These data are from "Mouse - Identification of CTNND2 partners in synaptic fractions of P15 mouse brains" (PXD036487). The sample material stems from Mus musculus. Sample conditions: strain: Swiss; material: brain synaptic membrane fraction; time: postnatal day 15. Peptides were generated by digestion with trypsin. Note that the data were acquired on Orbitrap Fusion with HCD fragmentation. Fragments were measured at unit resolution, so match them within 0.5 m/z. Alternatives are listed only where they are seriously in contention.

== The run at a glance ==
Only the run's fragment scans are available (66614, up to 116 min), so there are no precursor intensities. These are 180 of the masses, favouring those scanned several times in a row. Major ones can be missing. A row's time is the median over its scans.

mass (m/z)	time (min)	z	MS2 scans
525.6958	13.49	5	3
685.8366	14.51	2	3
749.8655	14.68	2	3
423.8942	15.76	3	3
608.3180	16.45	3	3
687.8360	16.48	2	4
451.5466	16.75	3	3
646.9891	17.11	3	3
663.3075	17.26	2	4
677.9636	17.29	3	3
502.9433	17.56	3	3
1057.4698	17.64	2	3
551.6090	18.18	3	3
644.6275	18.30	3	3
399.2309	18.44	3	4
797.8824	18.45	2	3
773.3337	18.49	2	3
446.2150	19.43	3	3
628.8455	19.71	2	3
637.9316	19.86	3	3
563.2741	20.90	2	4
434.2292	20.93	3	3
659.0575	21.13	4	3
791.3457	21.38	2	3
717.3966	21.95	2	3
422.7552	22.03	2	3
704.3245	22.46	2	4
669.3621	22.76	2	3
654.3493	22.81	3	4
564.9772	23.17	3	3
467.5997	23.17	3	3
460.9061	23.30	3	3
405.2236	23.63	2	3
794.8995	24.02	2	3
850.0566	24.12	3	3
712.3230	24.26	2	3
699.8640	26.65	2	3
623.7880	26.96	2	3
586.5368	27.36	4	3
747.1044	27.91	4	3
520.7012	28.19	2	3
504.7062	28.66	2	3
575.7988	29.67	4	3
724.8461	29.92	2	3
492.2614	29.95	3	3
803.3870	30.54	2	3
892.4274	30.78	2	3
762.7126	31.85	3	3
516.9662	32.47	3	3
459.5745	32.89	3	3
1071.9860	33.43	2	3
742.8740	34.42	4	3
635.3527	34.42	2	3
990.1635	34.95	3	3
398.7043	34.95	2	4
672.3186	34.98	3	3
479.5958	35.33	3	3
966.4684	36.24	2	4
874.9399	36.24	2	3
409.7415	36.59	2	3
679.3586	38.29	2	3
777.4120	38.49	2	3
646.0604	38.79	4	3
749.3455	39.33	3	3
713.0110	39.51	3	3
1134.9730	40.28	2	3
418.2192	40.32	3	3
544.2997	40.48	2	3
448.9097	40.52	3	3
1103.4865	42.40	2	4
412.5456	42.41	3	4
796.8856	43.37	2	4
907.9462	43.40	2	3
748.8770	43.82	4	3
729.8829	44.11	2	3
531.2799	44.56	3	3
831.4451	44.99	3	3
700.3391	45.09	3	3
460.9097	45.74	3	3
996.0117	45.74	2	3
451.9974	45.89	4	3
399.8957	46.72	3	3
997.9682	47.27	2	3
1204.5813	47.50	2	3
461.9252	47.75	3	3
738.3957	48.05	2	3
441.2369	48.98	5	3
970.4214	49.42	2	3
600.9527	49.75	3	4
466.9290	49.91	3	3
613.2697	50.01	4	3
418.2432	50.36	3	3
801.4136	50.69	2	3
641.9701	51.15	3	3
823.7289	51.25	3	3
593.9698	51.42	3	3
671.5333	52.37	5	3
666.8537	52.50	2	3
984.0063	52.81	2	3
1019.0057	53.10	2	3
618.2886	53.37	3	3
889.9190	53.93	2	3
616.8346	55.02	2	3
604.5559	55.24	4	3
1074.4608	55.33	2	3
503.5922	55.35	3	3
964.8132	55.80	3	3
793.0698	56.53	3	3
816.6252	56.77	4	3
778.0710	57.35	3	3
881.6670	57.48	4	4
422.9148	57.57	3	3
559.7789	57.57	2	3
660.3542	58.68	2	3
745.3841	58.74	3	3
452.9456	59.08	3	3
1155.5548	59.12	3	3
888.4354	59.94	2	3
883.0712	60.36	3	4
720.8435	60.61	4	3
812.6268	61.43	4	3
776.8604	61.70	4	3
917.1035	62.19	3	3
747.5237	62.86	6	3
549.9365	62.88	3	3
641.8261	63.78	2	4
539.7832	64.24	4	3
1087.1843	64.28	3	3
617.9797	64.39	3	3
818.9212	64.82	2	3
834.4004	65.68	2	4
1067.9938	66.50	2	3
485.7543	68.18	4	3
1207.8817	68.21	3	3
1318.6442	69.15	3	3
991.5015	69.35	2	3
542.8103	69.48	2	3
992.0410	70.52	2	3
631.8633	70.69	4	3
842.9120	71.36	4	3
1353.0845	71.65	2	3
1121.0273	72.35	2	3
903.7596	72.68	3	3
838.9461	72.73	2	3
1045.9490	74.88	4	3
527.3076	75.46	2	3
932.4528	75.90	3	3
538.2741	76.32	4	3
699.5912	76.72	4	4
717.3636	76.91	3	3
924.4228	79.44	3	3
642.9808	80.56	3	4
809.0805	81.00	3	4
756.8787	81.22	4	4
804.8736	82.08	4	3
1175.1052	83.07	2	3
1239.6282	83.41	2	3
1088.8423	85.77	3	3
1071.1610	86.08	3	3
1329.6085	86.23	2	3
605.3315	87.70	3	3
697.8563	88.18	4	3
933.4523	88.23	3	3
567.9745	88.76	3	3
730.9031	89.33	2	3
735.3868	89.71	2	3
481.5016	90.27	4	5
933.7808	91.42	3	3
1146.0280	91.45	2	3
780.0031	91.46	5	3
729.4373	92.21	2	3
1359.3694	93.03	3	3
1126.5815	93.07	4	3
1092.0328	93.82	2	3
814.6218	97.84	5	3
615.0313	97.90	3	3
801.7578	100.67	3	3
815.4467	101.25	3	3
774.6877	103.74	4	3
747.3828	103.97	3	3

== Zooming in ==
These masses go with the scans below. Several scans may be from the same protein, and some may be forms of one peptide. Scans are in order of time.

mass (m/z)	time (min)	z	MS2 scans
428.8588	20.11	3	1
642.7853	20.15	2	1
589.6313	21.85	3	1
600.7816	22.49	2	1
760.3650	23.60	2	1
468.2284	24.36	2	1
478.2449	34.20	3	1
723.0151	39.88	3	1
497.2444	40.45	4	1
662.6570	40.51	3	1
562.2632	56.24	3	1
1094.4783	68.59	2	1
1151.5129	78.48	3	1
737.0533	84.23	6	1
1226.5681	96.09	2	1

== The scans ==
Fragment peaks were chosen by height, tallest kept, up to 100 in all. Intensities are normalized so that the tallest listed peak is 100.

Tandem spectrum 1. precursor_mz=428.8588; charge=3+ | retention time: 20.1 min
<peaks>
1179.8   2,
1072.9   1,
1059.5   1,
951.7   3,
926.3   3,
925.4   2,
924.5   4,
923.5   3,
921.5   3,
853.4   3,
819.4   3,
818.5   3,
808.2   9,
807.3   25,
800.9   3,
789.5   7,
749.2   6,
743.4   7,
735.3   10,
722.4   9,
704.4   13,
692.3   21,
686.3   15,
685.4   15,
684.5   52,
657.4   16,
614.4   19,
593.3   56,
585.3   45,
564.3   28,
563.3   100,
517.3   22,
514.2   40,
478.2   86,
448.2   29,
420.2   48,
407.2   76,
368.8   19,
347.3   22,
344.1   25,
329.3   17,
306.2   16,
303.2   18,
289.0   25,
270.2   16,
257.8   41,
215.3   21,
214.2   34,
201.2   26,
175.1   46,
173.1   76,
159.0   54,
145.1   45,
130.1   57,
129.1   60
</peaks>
Fragment ions:
| m/z | ion |
|---|---|
| 306.2 | y2 |
| 407.2 | y3 |
| 478.2 | y4 |
| 593.3 | y5 |
| 722.4 | y6 |
| 924.5 | y8 |
| 614.4 | y10++ |
| 214.2 | b2 |
| 448.2 | b4 |
| 563.3 | b5 |
| 692.3 | b6 |
| 807.3 | b7 |
| 789.5 | b7-H2O |
| 420.2 | a4 |
| 564.3 | b5 13C |
| 808.2 | b7 13C |
| 925.4 | y8 13C |
Peptide candidates:
1) GRFSDEDATRM - 99%

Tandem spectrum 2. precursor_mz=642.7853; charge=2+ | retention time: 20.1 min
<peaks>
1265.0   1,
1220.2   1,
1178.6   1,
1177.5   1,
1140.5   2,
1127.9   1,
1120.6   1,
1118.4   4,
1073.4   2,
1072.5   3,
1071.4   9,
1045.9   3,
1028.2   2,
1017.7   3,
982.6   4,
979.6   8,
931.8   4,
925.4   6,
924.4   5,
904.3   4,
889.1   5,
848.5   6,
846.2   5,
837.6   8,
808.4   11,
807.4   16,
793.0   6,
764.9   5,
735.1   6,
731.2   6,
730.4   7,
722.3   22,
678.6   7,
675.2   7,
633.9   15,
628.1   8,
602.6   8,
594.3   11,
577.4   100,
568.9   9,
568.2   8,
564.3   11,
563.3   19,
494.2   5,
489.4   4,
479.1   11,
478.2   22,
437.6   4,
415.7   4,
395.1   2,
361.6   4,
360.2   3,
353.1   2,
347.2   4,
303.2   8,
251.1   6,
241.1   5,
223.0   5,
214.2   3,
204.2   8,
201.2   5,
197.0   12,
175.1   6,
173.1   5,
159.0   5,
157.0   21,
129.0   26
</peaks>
The same neutral mass as scan 1, at another charge and at about the same time. The peaks in common include scan 1's b2, b5, b7, y4, y6 and y8.
Fragment ions:
| m/z | ion |
|---|---|
| 478.2 | y4 |
| 722.3 | y6 |
| 924.4 | y8 |
| 1071.4 | y9 |
| 214.2 | b2 |
| 563.3 | b5 |
| 807.4 | b7 |
| 979.6 | b9 |
| 197.0 | b2-NH3 |
| 675.2 | b6-NH3 |
| 1118.4 | b10-NH3 |
| 633.9 | parent-H2O++ |
| 808.4 | b7 13C |
| 1072.5 | y9 13C |
Peptide candidates:
1) GRFSDEDATRM - 99%

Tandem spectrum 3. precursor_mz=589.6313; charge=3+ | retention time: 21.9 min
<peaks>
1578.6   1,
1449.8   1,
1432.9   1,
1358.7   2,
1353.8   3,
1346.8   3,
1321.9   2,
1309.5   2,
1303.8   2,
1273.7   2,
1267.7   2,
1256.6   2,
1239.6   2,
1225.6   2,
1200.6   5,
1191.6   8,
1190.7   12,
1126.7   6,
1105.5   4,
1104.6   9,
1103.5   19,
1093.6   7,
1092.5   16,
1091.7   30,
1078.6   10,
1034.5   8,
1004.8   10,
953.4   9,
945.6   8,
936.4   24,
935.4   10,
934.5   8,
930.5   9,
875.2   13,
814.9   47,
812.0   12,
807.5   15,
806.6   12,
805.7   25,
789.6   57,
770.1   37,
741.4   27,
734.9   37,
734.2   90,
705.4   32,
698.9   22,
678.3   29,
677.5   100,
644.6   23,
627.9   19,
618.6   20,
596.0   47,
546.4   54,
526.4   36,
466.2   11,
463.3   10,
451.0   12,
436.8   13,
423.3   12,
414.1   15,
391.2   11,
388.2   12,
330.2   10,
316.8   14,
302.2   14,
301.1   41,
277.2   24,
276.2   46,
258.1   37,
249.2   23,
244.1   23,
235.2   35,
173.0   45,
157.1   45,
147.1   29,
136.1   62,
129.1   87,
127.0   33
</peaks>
Fragment ions:
| m/z | ion |
|---|---|
| 147.1 | y1 |
| 276.2 | y2 |
| 391.2 | y3 |
| 1091.7 | y9 |
| 546.4 | y9++ |
| 1190.7 | y10 |
| 596.0 | y10++ |
| 1353.8 | y11 |
| 677.5 | y11++ |
| 734.2 | y12++ |
| 173.0 | b2 |
| 301.1 | b3 |
| 414.1 | b4 |
| 129.1 | y1-H2O |
| 258.1 | y2-H2O |
| 1358.7 | b12-H2O |
| 136.1 | imm. Y |
| 1092.5 | y9 13C |
| 1191.6 | y10 13C |
Peptide candidates:
1) GDQLYVSEKEVKDEK - 99%

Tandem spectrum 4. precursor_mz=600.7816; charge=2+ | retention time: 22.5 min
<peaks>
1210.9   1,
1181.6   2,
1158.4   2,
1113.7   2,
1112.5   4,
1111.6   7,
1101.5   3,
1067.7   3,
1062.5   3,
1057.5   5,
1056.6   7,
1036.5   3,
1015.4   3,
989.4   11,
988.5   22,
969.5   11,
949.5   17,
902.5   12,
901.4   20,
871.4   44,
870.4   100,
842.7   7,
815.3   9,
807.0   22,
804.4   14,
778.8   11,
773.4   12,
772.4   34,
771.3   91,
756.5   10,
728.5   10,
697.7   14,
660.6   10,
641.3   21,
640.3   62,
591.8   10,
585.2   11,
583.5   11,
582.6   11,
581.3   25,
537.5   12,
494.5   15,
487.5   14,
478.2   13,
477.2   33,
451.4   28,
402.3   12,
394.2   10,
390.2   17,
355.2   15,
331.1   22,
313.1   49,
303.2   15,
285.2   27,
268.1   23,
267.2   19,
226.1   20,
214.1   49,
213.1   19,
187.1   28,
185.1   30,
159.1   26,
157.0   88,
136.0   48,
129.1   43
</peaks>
Fragment ions:
| m/z | ion |
|---|---|
| 390.2 | y3 |
| 477.2 | y4 |
| 640.3 | y5 |
| 771.3 | y6 |
| 870.4 | y7 |
| 969.5 | y8 |
| 1056.6 | y9 |
| 331.1 | b4 |
| 129.1 | y1-H2O |
| 214.1 | b3-H2O |
| 313.1 | b4-H2O |
| 1036.5 | b10-H2O |
| 303.2 | a4 |
| 591.8 | parent-H2O++ |
| 136.0 | imm. Y |
| 478.2 | y4 13C |
| 641.3 | y5 13C |
| 772.4 | y6 13C |
| 871.4 | y7 13C |
| 1057.5 | y9 13C |
Peptide candidates:
1) GSSVVMYSNEK - 99%

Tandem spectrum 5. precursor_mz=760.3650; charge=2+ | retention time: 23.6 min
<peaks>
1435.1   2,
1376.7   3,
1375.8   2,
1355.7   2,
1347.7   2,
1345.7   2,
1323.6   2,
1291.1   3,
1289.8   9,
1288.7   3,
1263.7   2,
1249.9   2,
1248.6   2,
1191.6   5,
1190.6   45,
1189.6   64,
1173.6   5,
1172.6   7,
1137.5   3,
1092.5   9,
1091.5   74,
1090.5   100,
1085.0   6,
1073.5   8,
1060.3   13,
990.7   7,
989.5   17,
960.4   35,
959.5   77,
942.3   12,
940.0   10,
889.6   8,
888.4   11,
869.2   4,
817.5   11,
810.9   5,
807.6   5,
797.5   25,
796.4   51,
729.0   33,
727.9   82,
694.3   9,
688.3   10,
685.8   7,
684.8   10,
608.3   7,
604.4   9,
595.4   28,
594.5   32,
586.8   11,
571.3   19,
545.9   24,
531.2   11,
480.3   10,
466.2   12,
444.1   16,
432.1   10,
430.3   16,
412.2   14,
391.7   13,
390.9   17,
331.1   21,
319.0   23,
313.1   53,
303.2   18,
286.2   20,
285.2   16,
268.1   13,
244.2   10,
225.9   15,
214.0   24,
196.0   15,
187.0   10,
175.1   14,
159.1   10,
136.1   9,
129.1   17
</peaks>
Compared with scan 4, the neutral mass is about 319.17 Da heavier. The peaks in common include that scan's b4. Moved by the same mass: that scan's y4 to 796.4 (y6 here), y5 to 959.5 (y7 here), y6 to 1090.5 (y8 here), y7 to 1189.6 (y9 here), y8 to 1288.7 (y10 here).
Fragment ions:
| m/z | ion |
|---|---|
| 175.1 | y1 |
| 466.2 | y3 |
| 595.4 | y4 |
| 796.4 | y6 |
| 959.5 | y7 |
| 480.3 | y7++ |
| 1090.5 | y8 |
| 545.9 | y8++ |
| 1189.6 | y9 |
| 1288.7 | y10 |
| 331.1 | b4 |
| 430.3 | b5 |
| 1345.7 | b12 |
| 1073.5 | y8-NH3 |
| 1172.6 | y9-NH3 |
| 313.1 | b4-H2O |
| 412.2 | b5-H2O |
| 303.2 | a4 |
| 136.1 | imm. Y |
| 797.5 | y6 13C |
| 960.4 | y7 13C |
| 1091.5 | y8 13C |
| 1173.6 | y9-NH3 13C |
| 1190.6 | y9 13C |
Peptide candidates:
1) GSSVVMYSNEKYR - 98%

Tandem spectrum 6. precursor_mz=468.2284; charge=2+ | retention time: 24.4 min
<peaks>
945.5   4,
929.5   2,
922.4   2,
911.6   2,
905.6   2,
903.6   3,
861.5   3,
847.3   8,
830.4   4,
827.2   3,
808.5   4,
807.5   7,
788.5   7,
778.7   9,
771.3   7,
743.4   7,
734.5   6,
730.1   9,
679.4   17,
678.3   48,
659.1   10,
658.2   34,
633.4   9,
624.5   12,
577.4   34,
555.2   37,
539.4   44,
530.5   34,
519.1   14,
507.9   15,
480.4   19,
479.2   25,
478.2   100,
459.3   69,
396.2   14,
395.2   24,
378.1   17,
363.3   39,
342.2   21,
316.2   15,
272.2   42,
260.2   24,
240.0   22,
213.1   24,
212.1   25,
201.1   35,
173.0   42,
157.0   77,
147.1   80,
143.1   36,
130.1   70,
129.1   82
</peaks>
Fragment ions:
| m/z | ion |
|---|---|
| 147.1 | y1 |
| 260.2 | y2 |
| 363.3 | y3 |
| 478.2 | y4 |
| 577.4 | y5 |
| 678.3 | y6 |
| 807.5 | y7 |
| 129.1 | y1-H2O |
| 395.2 | y7-H2O++ |
| 240.0 | b2-H2O |
| 342.2 | b3-NH3 |
| 658.2 | b6-H2O |
| 771.3 | b7-H2O |
| 459.3 | parent-H2O++ |
| 479.2 | y4 13C |
| 659.1 | b6-H2O 13C |
| 679.4 | y6 13C |
| 808.5 | y7 13C |
Peptide candidates:
1) QETVDCLK - 99%

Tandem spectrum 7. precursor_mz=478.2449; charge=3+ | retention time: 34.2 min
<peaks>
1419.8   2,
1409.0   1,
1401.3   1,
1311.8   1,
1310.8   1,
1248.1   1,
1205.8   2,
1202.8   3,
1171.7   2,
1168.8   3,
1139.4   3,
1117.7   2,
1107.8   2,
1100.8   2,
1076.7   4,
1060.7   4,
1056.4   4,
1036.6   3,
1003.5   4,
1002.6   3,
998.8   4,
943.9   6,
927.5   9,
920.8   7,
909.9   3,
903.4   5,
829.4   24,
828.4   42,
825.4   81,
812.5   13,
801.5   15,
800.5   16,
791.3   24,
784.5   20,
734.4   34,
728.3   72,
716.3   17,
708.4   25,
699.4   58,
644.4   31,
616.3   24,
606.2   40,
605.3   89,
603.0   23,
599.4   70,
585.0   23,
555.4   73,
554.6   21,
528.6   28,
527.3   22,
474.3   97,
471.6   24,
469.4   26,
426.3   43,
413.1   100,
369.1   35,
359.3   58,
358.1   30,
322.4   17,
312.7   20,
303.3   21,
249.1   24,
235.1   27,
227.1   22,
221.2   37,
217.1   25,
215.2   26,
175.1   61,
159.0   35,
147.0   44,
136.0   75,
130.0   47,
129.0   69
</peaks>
Fragment ions:
| m/z | ion |
|---|---|
| 175.1 | y1 |
| 359.3 | y3 |
| 474.3 | y4 |
| 605.3 | y5 |
| 303.3 | y5++ |
| 734.4 | y6 |
| 791.3 | y7 |
| 369.1 | b3 |
| 426.3 | b4 |
| 555.4 | b5 |
| 699.4 | b7 |
| 828.4 | b8 |
| 716.3 | y6-H2O |
| 312.7 | b6-H2O++ |
| 1056.4 | b10-H2O |
| 129.0 | a1 |
| 527.3 | a5 |
| 606.2 | y5 13C |
| 829.4 | b8 13C |
Peptide candidates:
1) RVLGESGEMDALR - 99%

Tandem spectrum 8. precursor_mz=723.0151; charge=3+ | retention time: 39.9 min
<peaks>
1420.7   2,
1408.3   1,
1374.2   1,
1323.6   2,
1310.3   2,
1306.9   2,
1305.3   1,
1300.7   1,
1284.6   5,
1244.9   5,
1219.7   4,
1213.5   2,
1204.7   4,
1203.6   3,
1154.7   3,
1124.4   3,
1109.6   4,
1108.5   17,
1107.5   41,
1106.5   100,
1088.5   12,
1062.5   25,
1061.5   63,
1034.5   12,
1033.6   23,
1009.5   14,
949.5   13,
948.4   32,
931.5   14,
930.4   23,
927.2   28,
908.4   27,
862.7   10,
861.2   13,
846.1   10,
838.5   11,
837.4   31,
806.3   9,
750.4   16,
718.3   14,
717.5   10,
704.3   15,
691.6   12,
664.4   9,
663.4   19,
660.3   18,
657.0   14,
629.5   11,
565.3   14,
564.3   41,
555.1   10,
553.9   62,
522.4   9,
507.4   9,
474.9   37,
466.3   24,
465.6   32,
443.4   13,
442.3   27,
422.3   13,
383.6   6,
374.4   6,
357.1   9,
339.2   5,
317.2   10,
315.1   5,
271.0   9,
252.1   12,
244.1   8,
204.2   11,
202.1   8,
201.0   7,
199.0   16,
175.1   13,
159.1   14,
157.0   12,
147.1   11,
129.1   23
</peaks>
Fragment ions:
| m/z | ion |
|---|---|
| 175.1 | y1 |
| 507.4 | y5 |
| 564.3 | y6 |
| 663.4 | y7 |
| 750.4 | y8 |
| 837.4 | y9 |
| 908.4 | y10 |
| 1009.5 | y11 |
| 1106.5 | y12 |
| 553.9 | y12++ |
| 1219.7 | y13 |
| 1420.7 | y15 |
| 271.0 | b2 |
| 660.3 | b6 |
| 374.4 | b7++ |
| 861.2 | b8 |
| 948.4 | b9 |
| 474.9 | b9++ |
| 1061.5 | b10 |
| 157.0 | y1-H2O |
| 1088.5 | y12-H2O |
| 930.4 | b9-H2O |
| 657.0 | b13-H2O++ |
| 565.3 | y6 13C |
| 664.4 | y7 13C |
| 838.5 | y9 13C |
| 931.5 | b9-H2O 13C |
| 949.5 | b9 13C |
| 1062.5 | b10 13C |
| 1107.5 | y12 13C |
Peptide candidates:
1) NRGFGQSNSLPTASSVGSGMGR - 99%

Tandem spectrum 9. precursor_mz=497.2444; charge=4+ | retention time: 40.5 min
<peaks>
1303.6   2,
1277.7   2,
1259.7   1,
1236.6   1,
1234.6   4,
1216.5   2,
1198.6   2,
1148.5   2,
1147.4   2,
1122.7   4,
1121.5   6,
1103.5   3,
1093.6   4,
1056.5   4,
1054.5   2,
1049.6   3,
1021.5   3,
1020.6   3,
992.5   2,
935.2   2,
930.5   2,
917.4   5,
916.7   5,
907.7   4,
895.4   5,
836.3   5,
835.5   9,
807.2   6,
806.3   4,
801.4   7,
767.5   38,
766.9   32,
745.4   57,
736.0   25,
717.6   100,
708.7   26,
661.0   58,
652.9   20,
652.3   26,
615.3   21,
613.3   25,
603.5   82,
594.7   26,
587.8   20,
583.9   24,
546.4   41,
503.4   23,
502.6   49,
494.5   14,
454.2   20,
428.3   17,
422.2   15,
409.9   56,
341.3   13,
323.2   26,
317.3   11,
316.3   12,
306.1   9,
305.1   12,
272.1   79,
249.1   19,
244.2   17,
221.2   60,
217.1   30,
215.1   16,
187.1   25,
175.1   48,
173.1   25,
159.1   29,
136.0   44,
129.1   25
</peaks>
Fragment ions:
| m/z | ion |
|---|---|
| 175.1 | y1 |
| 409.9 | y6++ |
| 502.6 | y8++ |
| 546.4 | y9++ |
| 603.5 | y10++ |
| 661.0 | y11++ |
| 717.6 | y12++ |
| 766.9 | y13++ |
| 835.5 | y14++ |
| 454.2 | b4 |
| 895.4 | b8 |
| 615.3 | y5-NH3 |
| 801.4 | y6-NH3 |
| 930.5 | y7-NH3 |
| 652.3 | y11-NH3++ or y11-H2O++ |
| 159.1 | imm. W |
Peptide candidates:
1) MANHVLDNSGEWSLTRR - 99%

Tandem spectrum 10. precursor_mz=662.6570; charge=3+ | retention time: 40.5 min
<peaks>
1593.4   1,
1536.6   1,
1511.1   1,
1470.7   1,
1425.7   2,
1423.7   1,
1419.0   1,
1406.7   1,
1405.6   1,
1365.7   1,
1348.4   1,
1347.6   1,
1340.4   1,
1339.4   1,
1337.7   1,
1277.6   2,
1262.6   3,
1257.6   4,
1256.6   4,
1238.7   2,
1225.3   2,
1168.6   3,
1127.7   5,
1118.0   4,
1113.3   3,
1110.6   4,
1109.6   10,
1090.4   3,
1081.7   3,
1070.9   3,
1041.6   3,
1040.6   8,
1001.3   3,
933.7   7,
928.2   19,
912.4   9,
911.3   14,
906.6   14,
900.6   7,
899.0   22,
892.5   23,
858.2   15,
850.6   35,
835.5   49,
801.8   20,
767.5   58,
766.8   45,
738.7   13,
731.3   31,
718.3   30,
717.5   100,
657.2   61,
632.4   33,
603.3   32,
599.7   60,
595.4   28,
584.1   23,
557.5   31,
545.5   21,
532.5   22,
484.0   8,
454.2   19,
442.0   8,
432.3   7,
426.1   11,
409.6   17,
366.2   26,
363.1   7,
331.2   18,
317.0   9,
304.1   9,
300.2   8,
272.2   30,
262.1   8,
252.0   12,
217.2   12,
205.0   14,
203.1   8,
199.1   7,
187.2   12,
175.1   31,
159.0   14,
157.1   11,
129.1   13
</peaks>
Same neutral mass as scan 9, at another charge and at about the same time. Shared peaks include scan 9's b4, y10++, y12++, y13++ and y14++.
Fragment ions:
| m/z | ion |
|---|---|
| 331.2 | y2 |
| 432.3 | y3 |
| 545.5 | y4 |
| 632.4 | y5 |
| 603.3 | y10++ |
| 717.5 | y12++ |
| 766.8 | y13++ |
| 835.5 | y14++ |
| 557.5 | y14+++ |
| 892.5 | y15++ |
| 928.2 | y16++ |
| 203.1 | b2 |
| 454.2 | b4 |
| 1168.6 | b11 |
| 906.6 | b16++ |
| 157.1 | y1-H2O |
| 300.2 | b3-NH3 |
| 426.1 | a4 |
| 175.1 | y1 or a2 |
| 317.0 | b3 or y5++ |
| 159.0 | imm. W |
Peptide candidates:
1) MANHVLDNSGEWSLTRR - 99%

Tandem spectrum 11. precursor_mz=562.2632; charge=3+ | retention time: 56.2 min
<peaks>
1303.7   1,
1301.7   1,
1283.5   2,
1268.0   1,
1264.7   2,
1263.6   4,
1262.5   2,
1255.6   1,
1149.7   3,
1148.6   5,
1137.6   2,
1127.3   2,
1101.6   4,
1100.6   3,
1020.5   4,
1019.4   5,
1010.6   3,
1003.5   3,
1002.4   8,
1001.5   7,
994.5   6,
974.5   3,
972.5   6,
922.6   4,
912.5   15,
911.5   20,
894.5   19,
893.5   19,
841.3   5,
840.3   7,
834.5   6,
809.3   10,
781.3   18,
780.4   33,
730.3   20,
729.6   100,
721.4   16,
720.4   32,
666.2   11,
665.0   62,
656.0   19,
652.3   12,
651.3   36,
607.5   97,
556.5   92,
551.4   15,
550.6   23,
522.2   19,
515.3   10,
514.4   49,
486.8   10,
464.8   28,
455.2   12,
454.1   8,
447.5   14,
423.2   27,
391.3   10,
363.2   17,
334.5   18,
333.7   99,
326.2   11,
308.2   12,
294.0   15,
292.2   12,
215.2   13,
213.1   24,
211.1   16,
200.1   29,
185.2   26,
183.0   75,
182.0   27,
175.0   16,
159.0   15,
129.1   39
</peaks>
Fragment ions:
| m/z | ion |
|---|---|
| 175.0 | y1 |
| 363.2 | y3 |
| 182.0 | y3++ |
| 333.7 | y5++ |
| 391.3 | y6++ |
| 464.8 | y7++ |
| 514.4 | y8++ |
| 607.5 | y10++ |
| 665.0 | y11++ |
| 729.6 | y12++ |
| 486.8 | y12+++ |
| 1019.4 | b9 |
| 1010.6 | y8-NH3 |
| 656.0 | y11-H2O++ |
| 720.4 | y12-H2O++ |
| 211.1 | b2-NH3 |
| 454.1 | b4-H2O |
| 455.2 | b4-NH3 |
| 1001.5 | b9-H2O |
| 1148.6 | b10-H2O |
| 200.1 | a2 |
| 556.5 | parent-H2O+++ |
| 1149.7 | b10-H2O 13C |
Peptide candidates:
1) QVEDGEVFDFRGMR - 99%

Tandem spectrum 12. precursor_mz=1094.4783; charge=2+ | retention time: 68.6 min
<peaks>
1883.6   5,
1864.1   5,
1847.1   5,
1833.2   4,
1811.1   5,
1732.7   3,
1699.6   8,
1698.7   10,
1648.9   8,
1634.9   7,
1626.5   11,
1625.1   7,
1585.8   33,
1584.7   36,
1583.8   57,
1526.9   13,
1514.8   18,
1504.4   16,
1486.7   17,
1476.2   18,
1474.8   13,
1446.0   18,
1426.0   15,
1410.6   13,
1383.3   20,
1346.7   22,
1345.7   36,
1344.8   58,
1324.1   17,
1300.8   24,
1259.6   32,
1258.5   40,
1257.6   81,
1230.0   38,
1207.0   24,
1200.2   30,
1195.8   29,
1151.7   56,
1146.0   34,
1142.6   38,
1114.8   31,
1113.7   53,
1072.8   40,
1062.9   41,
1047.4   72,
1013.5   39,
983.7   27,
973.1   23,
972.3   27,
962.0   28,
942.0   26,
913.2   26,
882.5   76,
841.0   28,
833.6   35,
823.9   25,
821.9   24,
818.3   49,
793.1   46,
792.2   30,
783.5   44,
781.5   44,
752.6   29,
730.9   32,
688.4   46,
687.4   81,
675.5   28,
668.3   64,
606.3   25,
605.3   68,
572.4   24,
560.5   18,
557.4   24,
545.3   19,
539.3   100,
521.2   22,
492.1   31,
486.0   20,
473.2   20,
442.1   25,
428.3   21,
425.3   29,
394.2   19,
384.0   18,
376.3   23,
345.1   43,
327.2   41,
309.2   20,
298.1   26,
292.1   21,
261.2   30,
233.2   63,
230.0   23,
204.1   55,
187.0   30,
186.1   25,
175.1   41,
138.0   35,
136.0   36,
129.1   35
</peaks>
Fragment ions:
| m/z | ion |
|---|---|
| 175.1 | y1 |
| 425.3 | y3 |
| 539.3 | y5 |
| 668.3 | y6 |
| 781.5 | y7 |
| 882.5 | y8 |
| 1013.5 | y9 |
| 1142.6 | y10 |
| 1257.6 | y11 |
| 1486.7 | y13 |
| 1583.8 | y14 |
| 1698.7 | y15 |
| 261.2 | b2 |
| 376.3 | b3 |
| 605.3 | b5 |
| 521.2 | y5-H2O |
| 841.0 | y15-H2O++ |
| 473.2 | b4-NH3 |
| 233.2 | a2 |
| 136.0 | imm. Y |
| 606.3 | b5 13C |
| 1258.5 | y11 13C |
| 1584.7 | y14 13C |
| 1699.6 | y15 13C |
Peptide candidates:
1) IFDNDPTQDEMTLEGGSYR - 99%

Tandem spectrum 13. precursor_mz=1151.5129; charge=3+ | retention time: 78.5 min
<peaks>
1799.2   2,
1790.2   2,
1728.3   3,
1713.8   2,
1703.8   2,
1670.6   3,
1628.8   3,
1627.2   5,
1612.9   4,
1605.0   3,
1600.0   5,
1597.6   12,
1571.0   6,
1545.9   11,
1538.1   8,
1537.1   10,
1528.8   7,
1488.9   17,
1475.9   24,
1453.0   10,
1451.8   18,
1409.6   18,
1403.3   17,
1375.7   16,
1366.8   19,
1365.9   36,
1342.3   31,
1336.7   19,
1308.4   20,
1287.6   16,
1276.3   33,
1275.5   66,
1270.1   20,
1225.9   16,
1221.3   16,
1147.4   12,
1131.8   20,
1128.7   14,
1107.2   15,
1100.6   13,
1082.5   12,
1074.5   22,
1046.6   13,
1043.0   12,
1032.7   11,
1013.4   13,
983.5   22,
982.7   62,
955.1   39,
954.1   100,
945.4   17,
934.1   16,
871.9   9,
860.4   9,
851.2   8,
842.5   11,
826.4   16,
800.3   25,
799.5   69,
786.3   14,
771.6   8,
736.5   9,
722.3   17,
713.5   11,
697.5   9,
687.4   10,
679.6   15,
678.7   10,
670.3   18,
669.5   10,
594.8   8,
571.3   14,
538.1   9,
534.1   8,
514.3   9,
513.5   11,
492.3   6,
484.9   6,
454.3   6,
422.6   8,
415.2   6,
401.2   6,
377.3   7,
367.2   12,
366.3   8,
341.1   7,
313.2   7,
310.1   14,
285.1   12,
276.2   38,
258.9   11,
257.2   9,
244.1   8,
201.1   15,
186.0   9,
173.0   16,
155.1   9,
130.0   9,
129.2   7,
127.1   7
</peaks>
Fragment ions:
| m/z | ion |
|---|---|
| 276.2 | y2 |
| 945.4 | y7 |
| 722.3 | y12++ |
| 1597.6 | y14 |
| 799.5 | y14++ |
| 954.1 | y17++ |
| 982.7 | y18++ |
| 1082.5 | y20++ |
| 1074.5 | b9 |
| 594.8 | b11++ |
| 1287.6 | b12 |
| 1545.9 | y29-H2O++ |
| 538.1 | b9++ or y4 |
Peptide candidates:
1) ERGWSGNTWGGVSIGPPDPGPNGETYEDFDTR via the M+2 peak - 90%

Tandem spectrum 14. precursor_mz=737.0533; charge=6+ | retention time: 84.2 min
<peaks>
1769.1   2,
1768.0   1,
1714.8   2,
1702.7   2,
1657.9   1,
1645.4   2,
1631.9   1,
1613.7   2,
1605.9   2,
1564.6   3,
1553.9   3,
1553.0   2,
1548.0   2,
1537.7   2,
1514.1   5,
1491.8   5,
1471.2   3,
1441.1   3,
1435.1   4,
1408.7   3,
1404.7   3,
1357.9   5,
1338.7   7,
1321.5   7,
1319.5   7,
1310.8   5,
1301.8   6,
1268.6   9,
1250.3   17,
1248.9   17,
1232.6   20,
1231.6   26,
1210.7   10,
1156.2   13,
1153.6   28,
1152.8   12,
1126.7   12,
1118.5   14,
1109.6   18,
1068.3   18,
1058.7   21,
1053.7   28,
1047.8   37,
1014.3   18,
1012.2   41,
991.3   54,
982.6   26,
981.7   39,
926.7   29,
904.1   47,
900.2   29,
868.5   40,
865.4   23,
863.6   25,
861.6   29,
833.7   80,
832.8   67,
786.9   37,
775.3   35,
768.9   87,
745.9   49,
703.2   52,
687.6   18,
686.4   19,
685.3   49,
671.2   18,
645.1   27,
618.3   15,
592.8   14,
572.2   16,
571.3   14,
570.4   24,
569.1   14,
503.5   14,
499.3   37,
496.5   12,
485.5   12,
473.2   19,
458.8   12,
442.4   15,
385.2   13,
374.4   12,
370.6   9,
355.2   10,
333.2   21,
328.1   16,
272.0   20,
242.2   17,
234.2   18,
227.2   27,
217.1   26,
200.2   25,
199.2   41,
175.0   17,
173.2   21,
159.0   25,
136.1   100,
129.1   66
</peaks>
Fragment ions:
| m/z | ion |
|---|---|
| 175.0 | y1 |
| 272.0 | y2 |
| 385.2 | y3 |
| 442.4 | y4 |
| 499.3 | y5 |
| 570.4 | y6 |
| 685.3 | y7 |
| 786.9 | y14++ |
| 868.5 | y15++ |
| 904.1 | y16++ |
| 1012.2 | y18++ |
| 1047.8 | y19++ |
| 1605.9 | y29++ |
| 865.4 | b8 |
| 1553.0 | b14 |
| 1053.7 | b19++ |
| 1118.5 | b20++ |
| 745.9 | b20+++ |
| 1248.9 | b23++ |
| 832.8 | b23+++ |
| 1548.0 | b28-H2O++ |
| 136.1 | imm. Y |
| 686.4 | y7 13C |
Peptide candidates:
1) NSKPVHTTILNPHIHLMGDESACIAYIRITQYLDAGGIPR via the M+2 peak - 95%

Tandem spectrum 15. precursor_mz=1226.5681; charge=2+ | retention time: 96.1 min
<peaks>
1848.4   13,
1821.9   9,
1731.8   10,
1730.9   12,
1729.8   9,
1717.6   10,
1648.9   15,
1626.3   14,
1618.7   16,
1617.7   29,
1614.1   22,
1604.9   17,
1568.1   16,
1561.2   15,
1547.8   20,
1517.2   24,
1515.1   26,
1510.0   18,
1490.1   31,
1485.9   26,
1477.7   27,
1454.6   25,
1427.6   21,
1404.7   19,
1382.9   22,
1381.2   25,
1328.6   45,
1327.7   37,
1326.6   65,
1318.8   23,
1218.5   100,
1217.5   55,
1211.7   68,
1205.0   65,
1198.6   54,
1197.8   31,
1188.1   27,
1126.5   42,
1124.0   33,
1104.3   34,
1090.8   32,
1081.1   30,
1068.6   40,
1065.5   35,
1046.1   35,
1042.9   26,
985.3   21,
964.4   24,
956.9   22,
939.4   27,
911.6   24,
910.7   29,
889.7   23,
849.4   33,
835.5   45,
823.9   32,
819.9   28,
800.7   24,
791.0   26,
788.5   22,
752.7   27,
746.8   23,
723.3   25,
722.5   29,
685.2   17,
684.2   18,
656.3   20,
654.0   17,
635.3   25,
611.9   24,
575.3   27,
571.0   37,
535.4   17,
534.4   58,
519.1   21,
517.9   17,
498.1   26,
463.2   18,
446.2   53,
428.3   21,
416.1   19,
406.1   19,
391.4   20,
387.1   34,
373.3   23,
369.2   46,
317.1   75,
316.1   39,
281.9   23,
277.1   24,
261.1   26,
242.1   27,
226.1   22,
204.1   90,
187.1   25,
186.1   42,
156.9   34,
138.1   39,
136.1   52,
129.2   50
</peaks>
Fragment ions:
| m/z | ion |
|---|---|
| 204.1 | y2 |
| 317.1 | y3 |
| 446.2 | y4 |
| 575.3 | y5 |
| 722.5 | y6 |
| 835.5 | y7 |
| 1126.5 | y9 |
| 1604.9 | y13 |
| 316.1 | b3 |
| 387.1 | b4 |
| 1211.7 | b11 |
| 1326.6 | b12 |
| 1617.7 | b14 |
| 1730.9 | b15 |
| 129.2 | y1-H2O |
| 186.1 | y2-H2O |
| 369.2 | b4-H2O |
| 1217.5 | parent-H2O++ |
| 1218.5 | parent-NH3++ |
| 136.1 | imm. Y |
| 1327.7 | b12 13C |
| 1618.7 | b14 13C |
| 1731.8 | b15 13C |
Peptide candidates:
1) [Acetyl]-ATTATCTRFTDDYQLFEELGK - 99%

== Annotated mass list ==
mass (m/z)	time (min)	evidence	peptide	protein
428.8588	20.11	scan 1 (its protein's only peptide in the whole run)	GRFSDEDATRM	Dclk1 (rests on one peptide)
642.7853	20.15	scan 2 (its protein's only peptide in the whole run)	GRFSDEDATRM	Dclk1 (rests on one peptide)
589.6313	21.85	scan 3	GDQLYVSEKEVKDEK	Plekho1
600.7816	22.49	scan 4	GSSVVMYSNEK	Sgpl1
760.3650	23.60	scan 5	GSSVVMYSNEKYR	Sgpl1
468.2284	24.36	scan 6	QETVDCLK	Camk2a (or a close relative)
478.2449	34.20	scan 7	RVLGESGEMDALR	Scn2a (or a close relative)
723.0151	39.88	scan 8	NRGFGQSNSLPTASSVGSGMGR	Samd4a
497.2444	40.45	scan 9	MANHVLDNSGEWSLTRR	Dcakd
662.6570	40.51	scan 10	MANHVLDNSGEWSLTRR	Dcakd
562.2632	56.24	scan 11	QVEDGEVFDFRGMR	Nckap1
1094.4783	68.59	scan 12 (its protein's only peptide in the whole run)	IFDNDPTQDEMTLEGGSYR	Kalrn (or a close relative) (rests on one peptide)
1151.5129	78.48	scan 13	ERGWSGNTWGGVSIGPPDPGPNGETYEDFDTR via the M+2 peak	Mrps5
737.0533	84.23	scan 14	NSKPVHTTILNPHIHLMGDESACIAYIRITQYLDAGGIPR via the M+2 peak	Camk2a
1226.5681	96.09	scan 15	[Acetyl]-ATTATCTRFTDDYQLFEELGK	Camk2g

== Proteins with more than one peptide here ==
- Scans 4 and 5: 2 peptides of Sphingosine-1-phosphate lyase 1 (Sgpl1, Q8R0X7). These scans cover residues 360-372 of its 568 residues.
- Scans 6 and 14: 2 peptides of Calcium/calmodulin-dependent protein kinase type II subunit alpha (Camk2a, P11798). These scans cover residues 284-291 and 406-445 of its 478 residues. 1 of the peptides could also come from a close relative.